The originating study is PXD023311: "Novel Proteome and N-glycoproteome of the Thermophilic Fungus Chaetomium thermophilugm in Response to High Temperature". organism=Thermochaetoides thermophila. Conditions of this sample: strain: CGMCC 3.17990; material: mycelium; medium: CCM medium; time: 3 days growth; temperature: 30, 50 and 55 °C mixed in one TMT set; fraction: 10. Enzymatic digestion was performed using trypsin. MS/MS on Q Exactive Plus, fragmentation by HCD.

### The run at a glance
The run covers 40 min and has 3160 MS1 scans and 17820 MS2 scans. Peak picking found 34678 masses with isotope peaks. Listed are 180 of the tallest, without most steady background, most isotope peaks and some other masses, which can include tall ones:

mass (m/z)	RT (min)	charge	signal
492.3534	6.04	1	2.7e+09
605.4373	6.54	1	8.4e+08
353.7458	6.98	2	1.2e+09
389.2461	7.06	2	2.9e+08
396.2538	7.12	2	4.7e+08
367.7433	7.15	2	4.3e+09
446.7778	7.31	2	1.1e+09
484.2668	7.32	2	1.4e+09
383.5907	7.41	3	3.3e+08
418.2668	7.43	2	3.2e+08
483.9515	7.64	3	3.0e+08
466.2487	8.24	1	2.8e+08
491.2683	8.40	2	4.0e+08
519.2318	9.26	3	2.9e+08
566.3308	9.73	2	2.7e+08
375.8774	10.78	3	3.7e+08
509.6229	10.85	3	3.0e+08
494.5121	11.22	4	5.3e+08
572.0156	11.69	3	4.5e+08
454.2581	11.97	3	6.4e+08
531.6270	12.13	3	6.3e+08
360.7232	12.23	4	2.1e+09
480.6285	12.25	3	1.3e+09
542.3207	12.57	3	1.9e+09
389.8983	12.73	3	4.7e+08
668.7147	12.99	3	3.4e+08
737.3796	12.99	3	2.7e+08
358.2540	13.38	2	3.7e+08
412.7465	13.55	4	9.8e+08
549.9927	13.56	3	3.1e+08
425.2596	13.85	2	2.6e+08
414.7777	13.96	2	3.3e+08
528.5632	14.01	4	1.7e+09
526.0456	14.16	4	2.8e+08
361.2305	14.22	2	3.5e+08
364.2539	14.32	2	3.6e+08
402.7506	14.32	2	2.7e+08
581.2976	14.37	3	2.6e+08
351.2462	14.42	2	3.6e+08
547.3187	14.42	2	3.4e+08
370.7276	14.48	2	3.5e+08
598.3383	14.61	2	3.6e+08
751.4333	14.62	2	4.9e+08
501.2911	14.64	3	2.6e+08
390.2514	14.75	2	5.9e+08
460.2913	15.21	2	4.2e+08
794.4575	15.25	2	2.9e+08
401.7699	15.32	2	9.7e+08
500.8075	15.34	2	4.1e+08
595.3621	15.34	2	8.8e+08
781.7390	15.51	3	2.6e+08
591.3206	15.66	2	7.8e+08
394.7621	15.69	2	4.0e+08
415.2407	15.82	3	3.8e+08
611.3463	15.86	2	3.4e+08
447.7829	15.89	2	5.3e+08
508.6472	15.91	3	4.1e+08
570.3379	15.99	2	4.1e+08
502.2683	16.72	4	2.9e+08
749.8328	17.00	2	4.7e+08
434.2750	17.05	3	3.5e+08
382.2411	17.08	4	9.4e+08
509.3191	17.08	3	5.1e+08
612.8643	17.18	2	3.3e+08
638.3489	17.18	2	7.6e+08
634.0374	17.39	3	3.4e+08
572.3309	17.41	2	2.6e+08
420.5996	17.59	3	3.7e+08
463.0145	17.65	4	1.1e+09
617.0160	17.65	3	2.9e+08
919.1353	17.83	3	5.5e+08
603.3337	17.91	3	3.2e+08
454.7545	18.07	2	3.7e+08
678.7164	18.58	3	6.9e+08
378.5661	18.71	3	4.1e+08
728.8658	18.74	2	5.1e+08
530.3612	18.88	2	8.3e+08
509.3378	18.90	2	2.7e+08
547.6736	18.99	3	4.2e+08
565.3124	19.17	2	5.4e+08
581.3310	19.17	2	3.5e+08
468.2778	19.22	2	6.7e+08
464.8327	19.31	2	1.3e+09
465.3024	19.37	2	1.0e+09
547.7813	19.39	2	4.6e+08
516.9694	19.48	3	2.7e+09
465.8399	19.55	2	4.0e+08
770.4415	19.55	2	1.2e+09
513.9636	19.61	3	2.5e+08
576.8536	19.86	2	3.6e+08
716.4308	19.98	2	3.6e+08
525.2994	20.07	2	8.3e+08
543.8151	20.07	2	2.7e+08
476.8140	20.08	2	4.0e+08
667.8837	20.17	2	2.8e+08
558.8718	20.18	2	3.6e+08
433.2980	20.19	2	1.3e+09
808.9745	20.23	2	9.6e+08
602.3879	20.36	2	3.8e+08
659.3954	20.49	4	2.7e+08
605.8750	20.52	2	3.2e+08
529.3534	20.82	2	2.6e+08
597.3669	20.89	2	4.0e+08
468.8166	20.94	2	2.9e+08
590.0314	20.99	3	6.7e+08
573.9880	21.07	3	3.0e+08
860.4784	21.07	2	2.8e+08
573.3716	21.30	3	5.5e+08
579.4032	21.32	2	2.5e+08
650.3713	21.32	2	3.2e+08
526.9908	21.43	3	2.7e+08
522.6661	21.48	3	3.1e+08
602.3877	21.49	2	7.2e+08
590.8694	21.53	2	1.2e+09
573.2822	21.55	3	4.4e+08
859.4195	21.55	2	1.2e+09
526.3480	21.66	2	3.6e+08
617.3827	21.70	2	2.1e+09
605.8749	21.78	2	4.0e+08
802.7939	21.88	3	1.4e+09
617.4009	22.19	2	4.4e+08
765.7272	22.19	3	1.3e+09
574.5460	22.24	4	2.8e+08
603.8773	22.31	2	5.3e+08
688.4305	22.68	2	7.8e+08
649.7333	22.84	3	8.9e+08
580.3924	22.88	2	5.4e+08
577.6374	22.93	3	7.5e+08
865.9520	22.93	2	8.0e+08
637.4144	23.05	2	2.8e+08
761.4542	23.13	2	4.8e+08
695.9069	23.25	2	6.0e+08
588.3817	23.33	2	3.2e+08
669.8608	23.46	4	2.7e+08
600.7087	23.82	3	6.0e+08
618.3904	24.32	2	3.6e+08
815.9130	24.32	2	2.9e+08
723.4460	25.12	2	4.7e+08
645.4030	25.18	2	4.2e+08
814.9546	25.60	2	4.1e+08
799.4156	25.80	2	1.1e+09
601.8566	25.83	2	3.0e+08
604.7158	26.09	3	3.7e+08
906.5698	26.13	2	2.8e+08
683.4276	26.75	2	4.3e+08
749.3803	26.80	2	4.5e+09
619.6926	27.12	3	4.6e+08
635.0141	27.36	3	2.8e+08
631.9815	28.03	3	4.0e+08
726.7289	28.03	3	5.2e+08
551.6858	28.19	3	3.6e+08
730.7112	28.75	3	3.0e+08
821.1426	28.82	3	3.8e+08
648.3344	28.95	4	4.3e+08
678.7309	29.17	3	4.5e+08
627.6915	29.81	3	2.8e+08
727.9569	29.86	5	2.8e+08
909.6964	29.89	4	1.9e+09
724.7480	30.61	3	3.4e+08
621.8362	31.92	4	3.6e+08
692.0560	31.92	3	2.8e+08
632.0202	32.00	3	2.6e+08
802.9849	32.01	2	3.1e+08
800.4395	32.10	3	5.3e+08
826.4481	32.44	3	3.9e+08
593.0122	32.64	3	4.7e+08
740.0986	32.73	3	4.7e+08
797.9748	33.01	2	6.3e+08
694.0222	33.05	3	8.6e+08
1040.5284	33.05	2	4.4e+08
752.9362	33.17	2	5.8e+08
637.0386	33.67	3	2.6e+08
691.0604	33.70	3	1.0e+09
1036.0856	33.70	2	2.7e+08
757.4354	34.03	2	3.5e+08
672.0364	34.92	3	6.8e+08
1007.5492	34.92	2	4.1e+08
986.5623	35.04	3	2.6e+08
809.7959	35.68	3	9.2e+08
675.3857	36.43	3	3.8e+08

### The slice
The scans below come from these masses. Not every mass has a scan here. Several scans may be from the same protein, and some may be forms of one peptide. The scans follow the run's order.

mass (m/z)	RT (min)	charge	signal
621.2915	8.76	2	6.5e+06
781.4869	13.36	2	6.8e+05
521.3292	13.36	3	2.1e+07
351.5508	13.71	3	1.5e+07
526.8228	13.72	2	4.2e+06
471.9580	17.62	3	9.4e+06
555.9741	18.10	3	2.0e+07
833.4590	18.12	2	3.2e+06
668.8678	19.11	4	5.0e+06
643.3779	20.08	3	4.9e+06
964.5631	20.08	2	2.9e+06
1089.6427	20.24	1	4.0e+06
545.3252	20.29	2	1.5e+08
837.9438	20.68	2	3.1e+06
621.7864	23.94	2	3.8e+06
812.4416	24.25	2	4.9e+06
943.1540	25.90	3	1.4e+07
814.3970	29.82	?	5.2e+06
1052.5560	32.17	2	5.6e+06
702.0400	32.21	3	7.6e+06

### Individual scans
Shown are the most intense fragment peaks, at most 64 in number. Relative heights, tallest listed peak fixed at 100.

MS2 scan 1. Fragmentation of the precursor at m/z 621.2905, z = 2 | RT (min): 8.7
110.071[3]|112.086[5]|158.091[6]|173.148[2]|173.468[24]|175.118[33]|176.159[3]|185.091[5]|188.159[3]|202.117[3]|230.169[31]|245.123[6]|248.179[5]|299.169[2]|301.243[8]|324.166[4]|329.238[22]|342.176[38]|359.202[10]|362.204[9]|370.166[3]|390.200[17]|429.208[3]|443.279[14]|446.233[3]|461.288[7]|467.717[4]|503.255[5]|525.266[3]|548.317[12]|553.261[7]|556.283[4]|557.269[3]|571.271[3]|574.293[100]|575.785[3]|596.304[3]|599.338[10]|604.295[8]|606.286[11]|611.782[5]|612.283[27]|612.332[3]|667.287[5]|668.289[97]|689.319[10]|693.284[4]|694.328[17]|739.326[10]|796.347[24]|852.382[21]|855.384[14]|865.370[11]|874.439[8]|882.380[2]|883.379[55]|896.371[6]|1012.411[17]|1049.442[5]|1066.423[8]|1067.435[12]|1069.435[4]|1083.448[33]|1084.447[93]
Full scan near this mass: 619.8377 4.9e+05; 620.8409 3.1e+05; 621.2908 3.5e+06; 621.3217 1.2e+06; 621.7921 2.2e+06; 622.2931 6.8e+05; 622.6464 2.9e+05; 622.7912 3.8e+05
Interpretation: (+229.16)-C(+57.02)YDAGSPSR [99%]
From: Methylenetetrahydrofolate reductase-like protein (CTHT_0033700, G0S5U9, Chaetomium thermophilum)
Peak identities: 175.118 [y1] | 359.202 [y3] | 446.233 [y4] | 503.255 [y5] | 574.293 [y6] | 689.319 [y7] | 852.382 [y8] | 390.200 [b1] | 553.261 [b2] | 668.289 [b3] | 739.326 [b4] | 796.347 [b5] | 883.379 [b6] | 158.091 [y1-NH3] | 245.123 [y2-NH3] | 342.176 [y3-NH3] | 429.208 [y4-NH3] | 556.283 [y6-H2O] | 557.269 [y6-NH3] | 865.370 [b6-H2O] | 362.204 [a1] | 525.266 [a2] | 855.384 [a6] | 612.283 [prec-H2O++] | 185.091 [int SP] | 112.086 [R-NH3 immonium] | 230.169 [cleaved tag]

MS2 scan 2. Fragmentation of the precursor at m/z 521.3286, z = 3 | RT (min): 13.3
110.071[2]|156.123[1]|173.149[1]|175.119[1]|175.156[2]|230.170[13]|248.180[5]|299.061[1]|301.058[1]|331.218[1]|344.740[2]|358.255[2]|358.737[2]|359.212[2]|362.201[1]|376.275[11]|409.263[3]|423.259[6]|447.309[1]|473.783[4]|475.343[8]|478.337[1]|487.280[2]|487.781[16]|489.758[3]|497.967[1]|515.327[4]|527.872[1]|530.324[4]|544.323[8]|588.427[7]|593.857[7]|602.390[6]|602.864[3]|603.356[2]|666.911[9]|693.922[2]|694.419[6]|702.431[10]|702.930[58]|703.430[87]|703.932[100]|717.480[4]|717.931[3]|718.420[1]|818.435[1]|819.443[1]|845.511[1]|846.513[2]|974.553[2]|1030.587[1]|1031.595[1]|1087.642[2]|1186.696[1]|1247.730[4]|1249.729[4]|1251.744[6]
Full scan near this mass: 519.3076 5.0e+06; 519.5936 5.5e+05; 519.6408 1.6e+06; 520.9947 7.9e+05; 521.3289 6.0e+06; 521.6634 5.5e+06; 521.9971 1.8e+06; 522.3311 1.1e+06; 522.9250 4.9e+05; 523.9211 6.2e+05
Interpretation: (+229.16)-EK(+229.16)EEIVK(+229.16) [99%]
From: Uncharacterized protein (CTHT_0043130, G0SAQ6, Chaetomium thermophilum)
Peak identities: 376.275 [y1] | 475.343 [y2] | 588.427 [y3] | 846.513 [y5] | 602.390 [y6++] | 359.212 [b1] | 358.737 [b2++] | 845.511 [b3] | 423.259 [b3++] | 974.553 [b4] | 487.781 [b4++] | 1087.642 [b5] | 544.323 [b5++] | 1186.696 [b6] | 593.857 [b6++] | 331.218 [a1] | 515.327 [prec-H2O+++] | 230.170 [cleaved tag]

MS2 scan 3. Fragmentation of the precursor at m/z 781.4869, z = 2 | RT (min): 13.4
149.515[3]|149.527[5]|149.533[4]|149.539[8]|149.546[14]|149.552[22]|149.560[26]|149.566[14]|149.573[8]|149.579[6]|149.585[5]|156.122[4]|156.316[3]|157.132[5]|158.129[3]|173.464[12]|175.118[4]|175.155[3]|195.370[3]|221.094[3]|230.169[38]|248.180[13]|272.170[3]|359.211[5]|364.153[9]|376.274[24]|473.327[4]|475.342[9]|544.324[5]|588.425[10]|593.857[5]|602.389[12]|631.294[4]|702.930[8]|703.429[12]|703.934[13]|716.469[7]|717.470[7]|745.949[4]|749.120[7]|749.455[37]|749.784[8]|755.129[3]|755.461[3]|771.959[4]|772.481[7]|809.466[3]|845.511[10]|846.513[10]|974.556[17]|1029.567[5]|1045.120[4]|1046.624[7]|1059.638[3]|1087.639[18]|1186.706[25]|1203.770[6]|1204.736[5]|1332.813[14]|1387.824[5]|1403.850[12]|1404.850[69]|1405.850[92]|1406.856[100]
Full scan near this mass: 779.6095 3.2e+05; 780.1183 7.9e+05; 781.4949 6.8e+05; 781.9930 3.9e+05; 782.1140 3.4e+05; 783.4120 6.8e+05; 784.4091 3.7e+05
The same neutral mass as scan 2, at another charge and at about the same time. Recurring here: scan 2's b5++, b6, b6++, y1, y2, y3, y5 and y6++.
Interpretation: (+229.16)-EK(+229.16)EEIVK(+229.16) [99%]
From: Uncharacterized protein (CTHT_0043130, G0SAQ6, Chaetomium thermophilum)
Peak identities: 376.274 [y1] | 475.342 [y2] | 588.425 [y3] | 717.470 [y4] | 846.513 [y5] | 1203.770 [y6] | 602.389 [y6++] | 359.211 [b1] | 716.469 [b2] | 845.511 [b3] | 974.556 [b4] | 1087.639 [b5] | 544.324 [b5++] | 1186.706 [b6] | 593.857 [b6++] | 1059.638 [a5] | 772.481 [prec-H2O++] | 230.169 [cleaved tag]

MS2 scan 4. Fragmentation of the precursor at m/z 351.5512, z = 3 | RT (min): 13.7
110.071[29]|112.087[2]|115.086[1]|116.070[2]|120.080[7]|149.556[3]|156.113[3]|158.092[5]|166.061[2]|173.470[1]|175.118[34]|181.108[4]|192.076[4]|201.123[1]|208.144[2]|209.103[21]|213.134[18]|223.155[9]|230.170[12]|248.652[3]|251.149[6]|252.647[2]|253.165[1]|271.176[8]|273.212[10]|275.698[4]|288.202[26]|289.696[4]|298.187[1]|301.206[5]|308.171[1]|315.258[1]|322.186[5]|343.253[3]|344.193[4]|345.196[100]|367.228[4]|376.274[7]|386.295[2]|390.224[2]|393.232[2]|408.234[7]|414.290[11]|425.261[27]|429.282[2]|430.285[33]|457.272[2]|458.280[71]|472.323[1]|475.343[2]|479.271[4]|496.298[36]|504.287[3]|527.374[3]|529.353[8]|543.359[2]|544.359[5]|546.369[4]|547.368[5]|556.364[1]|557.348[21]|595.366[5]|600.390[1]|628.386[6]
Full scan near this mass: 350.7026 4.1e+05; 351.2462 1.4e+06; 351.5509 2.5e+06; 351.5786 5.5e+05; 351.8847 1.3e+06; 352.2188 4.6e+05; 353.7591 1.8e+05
Interpretation: (+229.16)-DLVAHIR [85%]; alternatively (+229.16)-DLVAHLR [10%]
The I/L forms fit the peaks equally well.
From: Methylenetetrahydrofolate reductase-like protein (CTHT_0033700, G0S5U9, Chaetomium thermophilum)
Peak identities (top candidate): 175.118 [y1] | 288.202 [y2] | 425.261 [y3] | 213.134 [y3++] | 496.298 [y4] | 248.652 [y4++] | 595.366 [y5] | 298.187 [y5++] | 345.196 [b1] | 458.280 [b2] | 557.348 [b3] | 628.386 [b4] | 158.092 [y1-NH3] | 271.176 [y2-NH3] | 408.234 [y3-NH3] | 479.271 [y4-NH3] | 430.285 [a2] | 529.353 [a3] | 600.390 [a4] | 181.108 [int AH-CO] | 209.103 [int AH] | 223.155 [int HI-CO] | 251.149 [int HI] | 308.171 [int VAH] | 322.186 [int AHI] | 110.071 [H immonium] | 112.087 [R-NH3 immonium] | 230.170 [cleaved tag]

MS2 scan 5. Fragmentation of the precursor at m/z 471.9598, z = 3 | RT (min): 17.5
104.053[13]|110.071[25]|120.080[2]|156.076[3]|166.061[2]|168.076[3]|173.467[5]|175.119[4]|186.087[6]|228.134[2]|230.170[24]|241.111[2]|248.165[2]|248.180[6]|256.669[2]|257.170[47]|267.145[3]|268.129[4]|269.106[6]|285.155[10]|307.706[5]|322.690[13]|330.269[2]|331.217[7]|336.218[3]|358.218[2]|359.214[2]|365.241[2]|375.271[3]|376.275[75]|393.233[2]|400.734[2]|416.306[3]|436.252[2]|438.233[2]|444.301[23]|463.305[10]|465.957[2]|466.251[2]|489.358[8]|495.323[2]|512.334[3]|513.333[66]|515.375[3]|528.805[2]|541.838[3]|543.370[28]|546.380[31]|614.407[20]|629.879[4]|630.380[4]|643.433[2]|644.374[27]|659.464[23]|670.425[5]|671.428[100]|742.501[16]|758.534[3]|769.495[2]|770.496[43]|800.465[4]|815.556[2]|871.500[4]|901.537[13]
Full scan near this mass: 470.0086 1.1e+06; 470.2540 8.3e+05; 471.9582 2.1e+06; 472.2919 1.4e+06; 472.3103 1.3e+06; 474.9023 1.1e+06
Interpretation: (+229.16)-TIVAGVMHK(+229.16) [99%]
From: Pre-mRNA-splicing factor RSE1 (CTHT_0024090, G0S5A2, Chaetomium thermophilum)
Peak identities: 376.275 [y1] | 513.333 [y2] | 257.170 [y2++] | 644.374 [y3] | 322.690 [y3++] | 800.465 [y5] | 400.734 [y5++] | 871.500 [y6] | 436.252 [y6++] | 331.217 [b1] | 444.301 [b2] | 543.370 [b3] | 614.407 [b4] | 671.428 [b5] | 770.496 [b6] | 901.537 [b7] | 495.323 [y2-H2O] | 416.306 [a2] | 515.375 [a3] | 643.433 [a5] | 742.501 [a6] | 465.957 [prec-H2O+++] | 228.134 [int VAG] | 241.111 [int MH-CO] | 269.106 [int MH] | 104.053 [M immonium] | 110.071 [H immonium] | 230.170 [cleaved tag]

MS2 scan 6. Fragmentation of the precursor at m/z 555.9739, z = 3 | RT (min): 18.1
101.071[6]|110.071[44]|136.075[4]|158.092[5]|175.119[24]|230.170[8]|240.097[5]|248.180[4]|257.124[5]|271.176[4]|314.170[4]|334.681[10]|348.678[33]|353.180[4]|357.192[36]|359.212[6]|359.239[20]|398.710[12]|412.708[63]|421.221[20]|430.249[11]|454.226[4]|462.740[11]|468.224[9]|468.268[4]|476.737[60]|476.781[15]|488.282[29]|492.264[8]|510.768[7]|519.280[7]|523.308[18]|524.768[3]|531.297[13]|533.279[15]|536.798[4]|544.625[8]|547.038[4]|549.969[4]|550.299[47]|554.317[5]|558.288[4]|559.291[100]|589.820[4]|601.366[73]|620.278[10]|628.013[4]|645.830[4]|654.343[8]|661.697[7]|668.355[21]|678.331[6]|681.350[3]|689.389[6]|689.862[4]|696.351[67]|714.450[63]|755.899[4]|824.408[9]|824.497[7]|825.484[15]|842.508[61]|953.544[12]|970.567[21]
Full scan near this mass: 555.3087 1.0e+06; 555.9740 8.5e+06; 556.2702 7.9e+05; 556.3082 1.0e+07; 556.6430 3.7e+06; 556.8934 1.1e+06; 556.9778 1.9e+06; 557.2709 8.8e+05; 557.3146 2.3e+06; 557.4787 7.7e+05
Interpretation: (+229.16)-EAEHQQILEALR [99%]
From: Uncharacterized protein (CTHT_0043130, G0SAQ6, Chaetomium thermophilum)
Peak identities: 175.119 [y1] | 359.239 [y3] | 488.282 [y4] | 601.366 [y5] | 714.450 [y6] | 842.508 [y7] | 970.567 [y8] | 554.317 [y9++] | 359.212 [b1] | 430.249 [b2] | 559.291 [b3] | 696.351 [b4] | 348.678 [b4++] | 824.408 [b5] | 412.708 [b5++] | 476.737 [b6++] | 533.279 [b7++] | 589.820 [b8++] | 654.343 [b9++] | 689.862 [b10++] | 158.092 [y1-NH3] | 271.176 [y2-NH3] | 824.497 [y7-H2O] | 825.484 [y7-NH3] | 953.544 [y8-NH3] | 476.781 [y8-H2O++] | 468.224 [b6-NH3++] | 524.768 [b7-NH3++] | 645.830 [b9-NH3++] | 681.350 [b10-NH3++] | 531.297 [a3] | 668.355 [a4] | 549.969 [prec-H2O+++] | 550.299 [prec-NH3+++] | 257.124 [int QQ] | 314.170 [int LEA] | 101.071 [Q immonium] | 110.071 [H immonium] | 230.170 [cleaved tag]

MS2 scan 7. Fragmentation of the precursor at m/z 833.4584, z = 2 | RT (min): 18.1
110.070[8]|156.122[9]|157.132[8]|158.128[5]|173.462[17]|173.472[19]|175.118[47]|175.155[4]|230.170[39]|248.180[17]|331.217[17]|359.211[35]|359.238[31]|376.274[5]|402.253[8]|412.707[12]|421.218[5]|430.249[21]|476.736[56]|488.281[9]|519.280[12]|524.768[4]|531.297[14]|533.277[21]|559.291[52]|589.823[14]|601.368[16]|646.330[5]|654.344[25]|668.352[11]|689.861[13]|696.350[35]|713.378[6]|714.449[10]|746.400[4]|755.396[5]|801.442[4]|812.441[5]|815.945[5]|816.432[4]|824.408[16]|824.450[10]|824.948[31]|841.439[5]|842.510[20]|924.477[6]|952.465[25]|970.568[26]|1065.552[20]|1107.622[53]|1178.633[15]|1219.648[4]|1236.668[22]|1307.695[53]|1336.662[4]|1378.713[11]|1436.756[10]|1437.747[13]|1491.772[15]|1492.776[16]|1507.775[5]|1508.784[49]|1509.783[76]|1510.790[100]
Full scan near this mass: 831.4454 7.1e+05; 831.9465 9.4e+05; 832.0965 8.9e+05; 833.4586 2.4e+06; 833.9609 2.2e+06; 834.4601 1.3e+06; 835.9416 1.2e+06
Same neutral mass as scan 6, in a different charge state and at about the same time. The peaks in common include scan 6's b10++, y1, y3, y4, y5, y6, y7 and y8.
Interpretation: (+229.16)-EAEHQQILEALR [99%]
From: Uncharacterized protein (CTHT_0043130, G0SAQ6, Chaetomium thermophilum)
Peak identities: 175.118 [y1] | 359.238 [y3] | 488.281 [y4] | 601.368 [y5] | 714.449 [y6] | 842.510 [y7] | 970.568 [y8] | 1107.622 [y9] | 1236.668 [y10] | 359.211 [b1] | 430.249 [b2] | 559.291 [b3] | 696.350 [b4] | 824.408 [b5] | 952.465 [b6] | 476.736 [b6++] | 1065.552 [b7] | 533.277 [b7++] | 1178.633 [b8] | 589.823 [b8++] | 654.344 [b9++] | 1378.713 [b10] | 689.861 [b10++] | 746.400 [b11++] | 1219.648 [y10-NH3] | 524.768 [b7-NH3++] | 331.217 [a1] | 402.253 [a2] | 531.297 [a3] | 668.352 [a4] | 924.477 [a6] | 824.450 [prec-H2O++] | 824.948 [prec-NH3++] | 110.070 [H immonium] | 230.170 [cleaved tag]

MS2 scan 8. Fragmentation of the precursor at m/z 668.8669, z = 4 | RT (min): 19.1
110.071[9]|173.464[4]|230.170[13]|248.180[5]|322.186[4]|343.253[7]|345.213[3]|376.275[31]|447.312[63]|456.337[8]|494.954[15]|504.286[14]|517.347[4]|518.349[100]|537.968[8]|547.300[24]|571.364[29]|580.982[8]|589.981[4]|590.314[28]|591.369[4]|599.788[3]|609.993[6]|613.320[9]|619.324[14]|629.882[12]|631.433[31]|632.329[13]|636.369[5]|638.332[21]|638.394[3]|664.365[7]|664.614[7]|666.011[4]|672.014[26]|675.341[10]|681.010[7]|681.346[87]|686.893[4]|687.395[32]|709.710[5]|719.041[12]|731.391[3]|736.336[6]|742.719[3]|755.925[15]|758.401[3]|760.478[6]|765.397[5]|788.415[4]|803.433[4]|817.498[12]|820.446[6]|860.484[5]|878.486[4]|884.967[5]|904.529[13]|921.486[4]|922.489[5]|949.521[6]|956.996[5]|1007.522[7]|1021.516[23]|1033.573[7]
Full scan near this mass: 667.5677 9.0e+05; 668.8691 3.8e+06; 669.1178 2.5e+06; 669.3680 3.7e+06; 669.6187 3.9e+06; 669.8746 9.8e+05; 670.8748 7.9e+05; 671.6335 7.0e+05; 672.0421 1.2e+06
Interpretation: (+229.16)-LIN(+0.98)C(+57.02)GLK(+229.16)DHEESGEIAAK(+229.16) [99%]
From: Branched-chain-amino-acid aminotransferase (CTHT_0042870, G0SAN1, Chaetomium thermophilum)
Peak identities: 376.275 [y1] | 447.312 [y2] | 518.349 [y3] | 631.433 [y4] | 760.478 [y5] | 817.498 [y6] | 904.529 [y7] | 1033.573 [y8] | 343.253 [b1] | 456.337 [b2] | 571.364 [b3] | 731.391 [b4] | 788.415 [b5] | 629.882 [b7++] | 687.395 [b8++] | 755.925 [b9++] | 504.286 [b9+++] | 820.446 [b10++] | 547.300 [b10+++] | 884.967 [b11++] | 590.314 [b11+++] | 619.324 [b12+++] | 956.996 [b13++] | 638.332 [b13+++] | 1021.516 [b14++] | 681.346 [b14+++] | 719.041 [b15+++] | 742.719 [b16+++] | 664.365 [prec-H2O++++] | 664.614 [prec-NH3++++] | 110.071 [H immonium] | 230.170 [cleaved tag]

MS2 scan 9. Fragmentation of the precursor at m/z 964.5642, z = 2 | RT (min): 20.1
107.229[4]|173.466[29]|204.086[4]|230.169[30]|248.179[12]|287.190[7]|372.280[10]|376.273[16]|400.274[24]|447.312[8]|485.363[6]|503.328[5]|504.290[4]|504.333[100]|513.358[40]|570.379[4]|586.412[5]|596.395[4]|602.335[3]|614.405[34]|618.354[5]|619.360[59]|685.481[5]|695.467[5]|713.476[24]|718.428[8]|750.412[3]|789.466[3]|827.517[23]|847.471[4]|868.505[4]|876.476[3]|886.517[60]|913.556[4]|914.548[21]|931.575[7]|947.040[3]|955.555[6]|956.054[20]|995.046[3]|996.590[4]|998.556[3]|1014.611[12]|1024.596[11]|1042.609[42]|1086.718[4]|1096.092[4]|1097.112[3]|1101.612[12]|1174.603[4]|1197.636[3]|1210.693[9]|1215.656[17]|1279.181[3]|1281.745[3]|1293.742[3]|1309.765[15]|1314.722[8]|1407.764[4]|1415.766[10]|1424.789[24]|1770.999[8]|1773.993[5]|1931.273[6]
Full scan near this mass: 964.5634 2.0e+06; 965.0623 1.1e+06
Interpretation: (+229.16)-GLITVNSQPAVN(+0.98)GAK(+229.16) [99%]
From: Methylenetetrahydrofolate reductase-like protein (CTHT_0033700, G0S5U9, Chaetomium thermophilum)
Peak identities: 376.273 [y1] | 447.312 [y2] | 504.333 [y3] | 619.360 [y4] | 718.428 [y5] | 789.466 [y6] | 886.517 [y7] | 1101.612 [y9] | 1215.656 [y10] | 1314.722 [y11] | 1415.766 [y12] | 287.190 [b1] | 400.274 [b2] | 513.358 [b3] | 614.405 [b4] | 713.476 [b5] | 827.517 [b6] | 914.548 [b7] | 1042.609 [b8] | 1210.693 [b10] | 1309.765 [b11] | 1424.789 [b12] | 602.335 [y4-NH3] | 1197.636 [y10-H2O] | 596.395 [b4-H2O] | 695.467 [b5-H2O] | 1024.596 [b8-H2O] | 1407.764 [b12-NH3] | 372.280 [a2] | 485.363 [a3] | 586.412 [a4] | 685.481 [a5] | 1014.611 [a8] | 955.555 [prec-H2O++] | 956.054 [prec-NH3++] | 230.169 [cleaved tag]

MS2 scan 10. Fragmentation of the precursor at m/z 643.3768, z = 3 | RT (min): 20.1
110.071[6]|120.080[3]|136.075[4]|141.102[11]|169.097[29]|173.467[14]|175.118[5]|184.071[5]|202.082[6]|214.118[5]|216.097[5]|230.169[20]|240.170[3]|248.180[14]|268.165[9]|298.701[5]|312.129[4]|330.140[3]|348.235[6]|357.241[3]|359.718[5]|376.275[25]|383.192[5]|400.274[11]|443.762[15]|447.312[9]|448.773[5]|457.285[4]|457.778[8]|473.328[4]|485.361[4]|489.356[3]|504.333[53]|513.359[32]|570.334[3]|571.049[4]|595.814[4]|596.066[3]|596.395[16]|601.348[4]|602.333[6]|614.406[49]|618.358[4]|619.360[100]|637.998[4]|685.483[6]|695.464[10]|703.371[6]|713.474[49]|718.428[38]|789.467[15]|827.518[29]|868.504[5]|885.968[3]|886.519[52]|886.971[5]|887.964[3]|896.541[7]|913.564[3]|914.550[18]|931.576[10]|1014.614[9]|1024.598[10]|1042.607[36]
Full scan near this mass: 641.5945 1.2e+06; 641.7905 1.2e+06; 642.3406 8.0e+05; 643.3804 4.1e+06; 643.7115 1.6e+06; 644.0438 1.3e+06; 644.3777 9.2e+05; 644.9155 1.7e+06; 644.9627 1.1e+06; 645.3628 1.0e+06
Same neutral mass as scan 9, at another charge and at about the same time. Recurring here: scan 9's b8, y1, y2, y3, y4, y5, y6 and y7.
Interpretation: (+229.16)-GLITVNSQPAVN(+0.98)GAK(+229.16) [99%]
From: Methylenetetrahydrofolate reductase-like protein (CTHT_0033700, G0S5U9, Chaetomium thermophilum)
Peak identities: 376.275 [y1] | 447.312 [y2] | 504.333 [y3] | 619.360 [y4] | 718.428 [y5] | 359.718 [y5++] | 789.467 [y6] | 886.519 [y7] | 443.762 [y7++] | 400.274 [b2] | 513.359 [b3] | 614.406 [b4] | 713.474 [b5] | 827.518 [b6] | 914.550 [b7] | 1042.607 [b8] | 601.348 [y4-H2O] | 602.333 [y4-NH3] | 596.395 [b4-H2O] | 695.464 [b5-H2O] | 896.541 [b7-H2O] | 1024.598 [b8-H2O] | 485.361 [a3] | 685.483 [a5] | 1014.614 [a8] | 141.102 [int PA-CO] | 169.097 [int PA] | 184.071 [int NS-H2O] | 202.082 [int NS] | 214.118 [int VN] | 216.097 [int SQ] | 268.165 [int PAV] | 312.129 [int NSQ-H2O] | 330.140 [int NSQ] | 383.192 [int PAVN(+0.98)] | 230.169 [cleaved tag]

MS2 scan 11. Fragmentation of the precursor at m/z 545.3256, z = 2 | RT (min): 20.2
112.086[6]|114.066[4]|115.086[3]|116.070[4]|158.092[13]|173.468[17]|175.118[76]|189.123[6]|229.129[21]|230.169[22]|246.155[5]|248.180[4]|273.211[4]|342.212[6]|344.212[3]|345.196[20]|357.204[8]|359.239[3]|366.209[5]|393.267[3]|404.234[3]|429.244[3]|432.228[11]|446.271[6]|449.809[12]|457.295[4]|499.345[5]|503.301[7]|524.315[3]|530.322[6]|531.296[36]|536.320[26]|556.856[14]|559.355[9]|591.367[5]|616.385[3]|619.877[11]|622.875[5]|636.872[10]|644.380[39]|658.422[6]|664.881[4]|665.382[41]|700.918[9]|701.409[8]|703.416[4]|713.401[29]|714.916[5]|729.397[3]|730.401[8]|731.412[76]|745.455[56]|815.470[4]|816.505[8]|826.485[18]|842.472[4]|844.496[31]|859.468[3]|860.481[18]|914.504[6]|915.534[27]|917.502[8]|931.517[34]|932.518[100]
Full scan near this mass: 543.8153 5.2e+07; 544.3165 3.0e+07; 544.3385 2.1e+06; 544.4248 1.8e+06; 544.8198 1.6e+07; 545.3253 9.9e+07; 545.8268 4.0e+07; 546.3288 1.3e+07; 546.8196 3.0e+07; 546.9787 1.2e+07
Interpretation: (+229.16)-DSVLSLAR [99%]
From: Branched-chain-amino-acid aminotransferase (CTHT_0042870, G0SAN1, Chaetomium thermophilum)
Peak identities: 175.118 [y1] | 246.155 [y2] | 359.239 [y3] | 446.271 [y4] | 559.355 [y5] | 658.422 [y6] | 745.455 [y7] | 345.196 [b1] | 432.228 [b2] | 531.296 [b3] | 644.380 [b4] | 731.412 [b5] | 844.496 [b6] | 915.534 [b7] | 158.092 [y1-NH3] | 229.129 [y2-NH3] | 342.212 [y3-NH3] | 429.244 [y4-NH3] | 713.401 [b5-H2O] | 826.485 [b6-H2O] | 404.234 [a2] | 503.301 [a3] | 616.385 [a4] | 703.416 [a5] | 816.505 [a6] | 536.320 [prec-H2O++] | 112.086 [R-NH3 immonium] | 230.169 [cleaved tag]

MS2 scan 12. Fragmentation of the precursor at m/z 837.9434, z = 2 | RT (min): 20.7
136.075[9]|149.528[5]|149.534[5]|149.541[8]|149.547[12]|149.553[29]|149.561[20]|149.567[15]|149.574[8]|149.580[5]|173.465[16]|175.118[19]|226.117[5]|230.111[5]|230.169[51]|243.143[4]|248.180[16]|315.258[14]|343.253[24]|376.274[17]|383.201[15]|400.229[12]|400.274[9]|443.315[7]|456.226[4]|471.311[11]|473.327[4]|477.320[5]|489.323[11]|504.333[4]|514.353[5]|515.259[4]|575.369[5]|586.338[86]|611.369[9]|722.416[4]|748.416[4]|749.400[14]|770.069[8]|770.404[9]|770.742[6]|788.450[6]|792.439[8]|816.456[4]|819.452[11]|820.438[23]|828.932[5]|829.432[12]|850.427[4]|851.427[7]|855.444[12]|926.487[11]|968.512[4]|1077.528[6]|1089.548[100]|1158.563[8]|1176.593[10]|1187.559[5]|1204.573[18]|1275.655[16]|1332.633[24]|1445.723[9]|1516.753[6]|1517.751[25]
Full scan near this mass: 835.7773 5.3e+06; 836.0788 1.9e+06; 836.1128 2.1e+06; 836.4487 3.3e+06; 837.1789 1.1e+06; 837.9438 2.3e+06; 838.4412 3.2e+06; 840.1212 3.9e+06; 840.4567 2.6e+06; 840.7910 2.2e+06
Interpretation: (+229.16)-LGAN(+0.98)YAPC(+57.02)VVPQR [99%]
From: Branched-chain-amino-acid aminotransferase (CTHT_0042870, G0SAN1, Chaetomium thermophilum)
Peak identities: 175.118 [y1] | 400.229 [y3] | 855.444 [y7] | 926.487 [y8] | 1089.548 [y9] | 1204.573 [y10] | 1332.633 [y12] | 343.253 [b1] | 400.274 [b2] | 471.311 [b3] | 586.338 [b4] | 749.400 [b5] | 820.438 [b6] | 1077.528 [b8] | 1176.593 [b9] | 1275.655 [b10] | 383.201 [y3-NH3] | 315.258 [a1] | 443.315 [a3] | 792.439 [a6] | 828.932 [prec-H2O++] | 829.432 [prec-NH3++] | 226.117 [int PQ] | 456.226 [int PC(+57.02)VV] | 136.075 [Y immonium] | 230.169 [cleaved tag]

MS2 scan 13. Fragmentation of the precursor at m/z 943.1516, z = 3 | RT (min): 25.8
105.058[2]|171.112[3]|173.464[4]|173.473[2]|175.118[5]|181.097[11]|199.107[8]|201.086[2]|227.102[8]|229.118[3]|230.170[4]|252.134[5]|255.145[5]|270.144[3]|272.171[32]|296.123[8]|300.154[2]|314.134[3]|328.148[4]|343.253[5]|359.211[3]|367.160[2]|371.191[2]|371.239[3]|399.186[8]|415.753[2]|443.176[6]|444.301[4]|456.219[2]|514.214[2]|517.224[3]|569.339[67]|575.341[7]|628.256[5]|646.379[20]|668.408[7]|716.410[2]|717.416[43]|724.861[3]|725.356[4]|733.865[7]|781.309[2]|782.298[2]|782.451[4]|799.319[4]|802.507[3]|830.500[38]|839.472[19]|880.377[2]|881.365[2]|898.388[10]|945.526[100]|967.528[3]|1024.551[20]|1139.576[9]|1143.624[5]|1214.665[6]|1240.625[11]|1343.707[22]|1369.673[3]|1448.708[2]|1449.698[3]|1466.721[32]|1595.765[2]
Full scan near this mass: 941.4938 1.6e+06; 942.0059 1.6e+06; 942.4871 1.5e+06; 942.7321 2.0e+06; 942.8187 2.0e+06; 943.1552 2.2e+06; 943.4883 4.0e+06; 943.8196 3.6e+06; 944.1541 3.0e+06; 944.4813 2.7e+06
Interpretation: unknown

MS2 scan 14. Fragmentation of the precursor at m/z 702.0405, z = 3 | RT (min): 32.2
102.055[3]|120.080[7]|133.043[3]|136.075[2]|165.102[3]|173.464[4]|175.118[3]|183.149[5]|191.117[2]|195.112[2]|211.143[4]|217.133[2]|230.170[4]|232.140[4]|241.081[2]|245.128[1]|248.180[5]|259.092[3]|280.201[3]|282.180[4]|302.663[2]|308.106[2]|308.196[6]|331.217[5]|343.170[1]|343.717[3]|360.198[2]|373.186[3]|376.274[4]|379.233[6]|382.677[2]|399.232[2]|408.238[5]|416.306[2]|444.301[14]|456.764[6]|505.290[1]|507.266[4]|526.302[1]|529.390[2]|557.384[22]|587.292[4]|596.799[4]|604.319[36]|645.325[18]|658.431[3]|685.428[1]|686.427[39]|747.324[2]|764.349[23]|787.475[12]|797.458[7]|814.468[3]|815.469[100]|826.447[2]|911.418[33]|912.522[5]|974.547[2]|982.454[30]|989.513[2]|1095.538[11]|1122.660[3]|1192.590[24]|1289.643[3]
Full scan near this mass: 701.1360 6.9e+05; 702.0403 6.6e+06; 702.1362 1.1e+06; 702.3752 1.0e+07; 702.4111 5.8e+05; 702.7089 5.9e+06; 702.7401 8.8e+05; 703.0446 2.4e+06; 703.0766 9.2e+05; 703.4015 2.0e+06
Interpretation: (+229.16)-TIIEEPPLAFC(+57.02)PFQGR [99%]
From: Pre-mRNA-splicing factor RSE1 (CTHT_0024090, G0S5A2, Chaetomium thermophilum)
Peak identities: 175.118 [y1] | 232.140 [y2] | 360.198 [y3] | 507.266 [y4] | 604.319 [y5] | 302.663 [y5++] | 764.349 [y6] | 382.677 [y6++] | 911.418 [y7] | 982.454 [y8] | 1095.538 [y9] | 1192.590 [y10] | 596.799 [y10++] | 1289.643 [y11] | 645.325 [y11++] | 331.217 [b1] | 444.301 [b2] | 557.384 [b3] | 686.427 [b4] | 815.469 [b5] | 912.522 [b6] | 1122.660 [b8] | 343.170 [y3-NH3] | 587.292 [y5-NH3] | 747.324 [y6-NH3] | 797.458 [b5-H2O] | 416.306 [a2] | 529.390 [a3] | 658.431 [a4] | 787.475 [a5] | 183.149 [int PL-CO] | 195.112 [int PP] | 211.143 [int PL] | 217.133 [int PF-CO] | 241.081 [int EE-H2O] | 245.128 [int PF] | 259.092 [int EE] | 282.180 [int PLA] | 308.106 [int FC(+57.02)] | 308.196 [int PPL] | 373.186 [int PFQ] | 379.233 [int PPLA] | 526.302 [int PPLAF] | 102.055 [E immonium] | 120.080 [F immonium] | 133.043 [C(cam) immonium] | 230.170 [cleaved tag]

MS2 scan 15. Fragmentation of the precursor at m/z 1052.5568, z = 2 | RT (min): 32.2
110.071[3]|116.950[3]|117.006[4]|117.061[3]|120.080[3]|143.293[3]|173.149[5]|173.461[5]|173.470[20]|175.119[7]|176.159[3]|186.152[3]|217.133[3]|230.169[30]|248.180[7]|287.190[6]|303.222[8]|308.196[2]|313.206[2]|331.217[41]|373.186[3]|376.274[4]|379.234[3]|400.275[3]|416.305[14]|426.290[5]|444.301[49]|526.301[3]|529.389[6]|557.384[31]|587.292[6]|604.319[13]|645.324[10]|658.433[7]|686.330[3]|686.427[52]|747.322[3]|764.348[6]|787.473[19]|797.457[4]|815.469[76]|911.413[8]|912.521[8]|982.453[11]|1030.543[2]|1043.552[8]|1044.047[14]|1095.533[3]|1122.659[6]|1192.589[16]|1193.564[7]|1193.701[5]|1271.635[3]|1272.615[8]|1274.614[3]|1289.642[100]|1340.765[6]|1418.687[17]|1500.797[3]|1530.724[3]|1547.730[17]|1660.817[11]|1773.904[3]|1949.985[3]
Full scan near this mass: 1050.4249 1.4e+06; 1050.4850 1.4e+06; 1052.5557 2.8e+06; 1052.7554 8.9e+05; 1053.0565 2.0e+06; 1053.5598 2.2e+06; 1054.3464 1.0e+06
The same neutral mass as scan 14, in a different charge state and at about the same time. Recurring here: scan 14's y5, y6, y7, y8, y9, y10, y11 and y11++.
Interpretation: (+229.16)-TIIEEPPLAFC(+57.02)PFQGR [99%]
From: Pre-mRNA-splicing factor RSE1 (CTHT_0024090, G0S5A2, Chaetomium thermophilum)
Peak identities: 175.119 [y1] | 604.319 [y5] | 764.348 [y6] | 911.413 [y7] | 982.453 [y8] | 1095.533 [y9] | 1192.589 [y10] | 1289.642 [y11] | 645.324 [y11++] | 1418.687 [y12] | 1547.730 [y13] | 1660.817 [y14] | 1773.904 [y15] | 331.217 [b1] | 444.301 [b2] | 557.384 [b3] | 686.427 [b4] | 815.469 [b5] | 912.521 [b6] | 1122.659 [b8] | 1193.701 [b9] | 1340.765 [b10] | 1500.797 [b11] | 587.292 [y5-NH3] | 747.322 [y6-NH3] | 1272.615 [y11-NH3] | 426.290 [b2-H2O] | 797.457 [b5-H2O] | 303.222 [a1] | 416.305 [a2] | 529.389 [a3] | 658.433 [a4] | 787.473 [a5] | 1043.552 [prec-H2O++] | 1044.047 [prec-NH3++] | 308.196 [int PPL] | 373.186 [int PFQ] | 379.234 [int PPLA] | 526.301 [int PPLAF] | 686.330 [int PPLAFC(+57.02)] | 120.080 [F immonium] | 230.169 [cleaved tag]

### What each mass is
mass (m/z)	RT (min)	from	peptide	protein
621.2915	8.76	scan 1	(+229.16)-C(+57.02)YDAGSPSR	Methylenetetrahydrofolate reductase-like protein (G0S5U9)
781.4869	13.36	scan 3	(+229.16)-EK(+229.16)EEIVK(+229.16)	Uncharacterized protein (G0SAQ6)
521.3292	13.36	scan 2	(+229.16)-EK(+229.16)EEIVK(+229.16)	Uncharacterized protein (G0SAQ6)
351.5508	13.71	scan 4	(+229.16)-DLVAHIR	Methylenetetrahydrofolate reductase-like protein (G0S5U9)
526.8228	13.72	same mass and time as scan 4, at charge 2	(+229.16)-DLVAHIR	Methylenetetrahydrofolate reductase-like protein (G0S5U9)
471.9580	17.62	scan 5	(+229.16)-TIVAGVMHK(+229.16)	Pre-mRNA-splicing factor RSE1 (G0S5A2)
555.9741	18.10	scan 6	(+229.16)-EAEHQQILEALR	Uncharacterized protein (G0SAQ6)
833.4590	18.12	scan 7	(+229.16)-EAEHQQILEALR	Uncharacterized protein (G0SAQ6)
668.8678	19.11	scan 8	(+229.16)-LIN(+0.98)C(+57.02)GLK(+229.16)DHEESGEIAAK(+229.16)	Branched-chain-amino-acid aminotransferase (G0SAN1)
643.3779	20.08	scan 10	(+229.16)-GLITVNSQPAVN(+0.98)GAK(+229.16)	Methylenetetrahydrofolate reductase-like protein (G0S5U9)
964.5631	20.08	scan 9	(+229.16)-GLITVNSQPAVN(+0.98)GAK(+229.16)	Methylenetetrahydrofolate reductase-like protein (G0S5U9)
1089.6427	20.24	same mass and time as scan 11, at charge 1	(+229.16)-DSVLSLAR	Branched-chain-amino-acid aminotransferase (G0SAN1)
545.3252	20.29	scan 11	(+229.16)-DSVLSLAR	Branched-chain-amino-acid aminotransferase (G0SAN1)
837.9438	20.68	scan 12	(+229.16)-LGAN(+0.98)YAPC(+57.02)VVPQR	Branched-chain-amino-acid aminotransferase (G0SAN1)
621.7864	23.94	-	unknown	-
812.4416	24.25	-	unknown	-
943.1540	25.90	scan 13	unknown	-
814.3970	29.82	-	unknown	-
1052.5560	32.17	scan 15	(+229.16)-TIIEEPPLAFC(+57.02)PFQGR	Pre-mRNA-splicing factor RSE1 (G0S5A2)
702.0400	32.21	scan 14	(+229.16)-TIIEEPPLAFC(+57.02)PFQGR	Pre-mRNA-splicing factor RSE1 (G0S5A2)

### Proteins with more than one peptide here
- Scans 1, 4, 9 and 10: 3 peptides of Methylenetetrahydrofolate reductase-like protein (CTHT_0033700, G0S5U9, Chaetomium thermophilum). These scans cover residues 133-139, 425-439 and 543-551 of its 614 residues.
- Scans 2, 3, 6 and 7: 2 peptides of Uncharacterized protein (CTHT_0043130, G0SAQ6, Chaetomium thermophilum). These scans cover residues 711-717 and 737-748 of its 1294 residues.
- Scans 5, 14 and 15: 2 peptides of Pre-mRNA-splicing factor RSE1 (CTHT_0024090, G0S5A2, Chaetomium thermophilum). These scans cover residues 292-300 and 939-954 of its 1213 residues.
- Scans 8, 11 and 12: 3 peptides of Branched-chain-amino-acid aminotransferase (CTHT_0042870, G0SAN1, Chaetomium thermophilum). These scans cover residues 246-258, 316-323 and 376-393 of its 414 residues.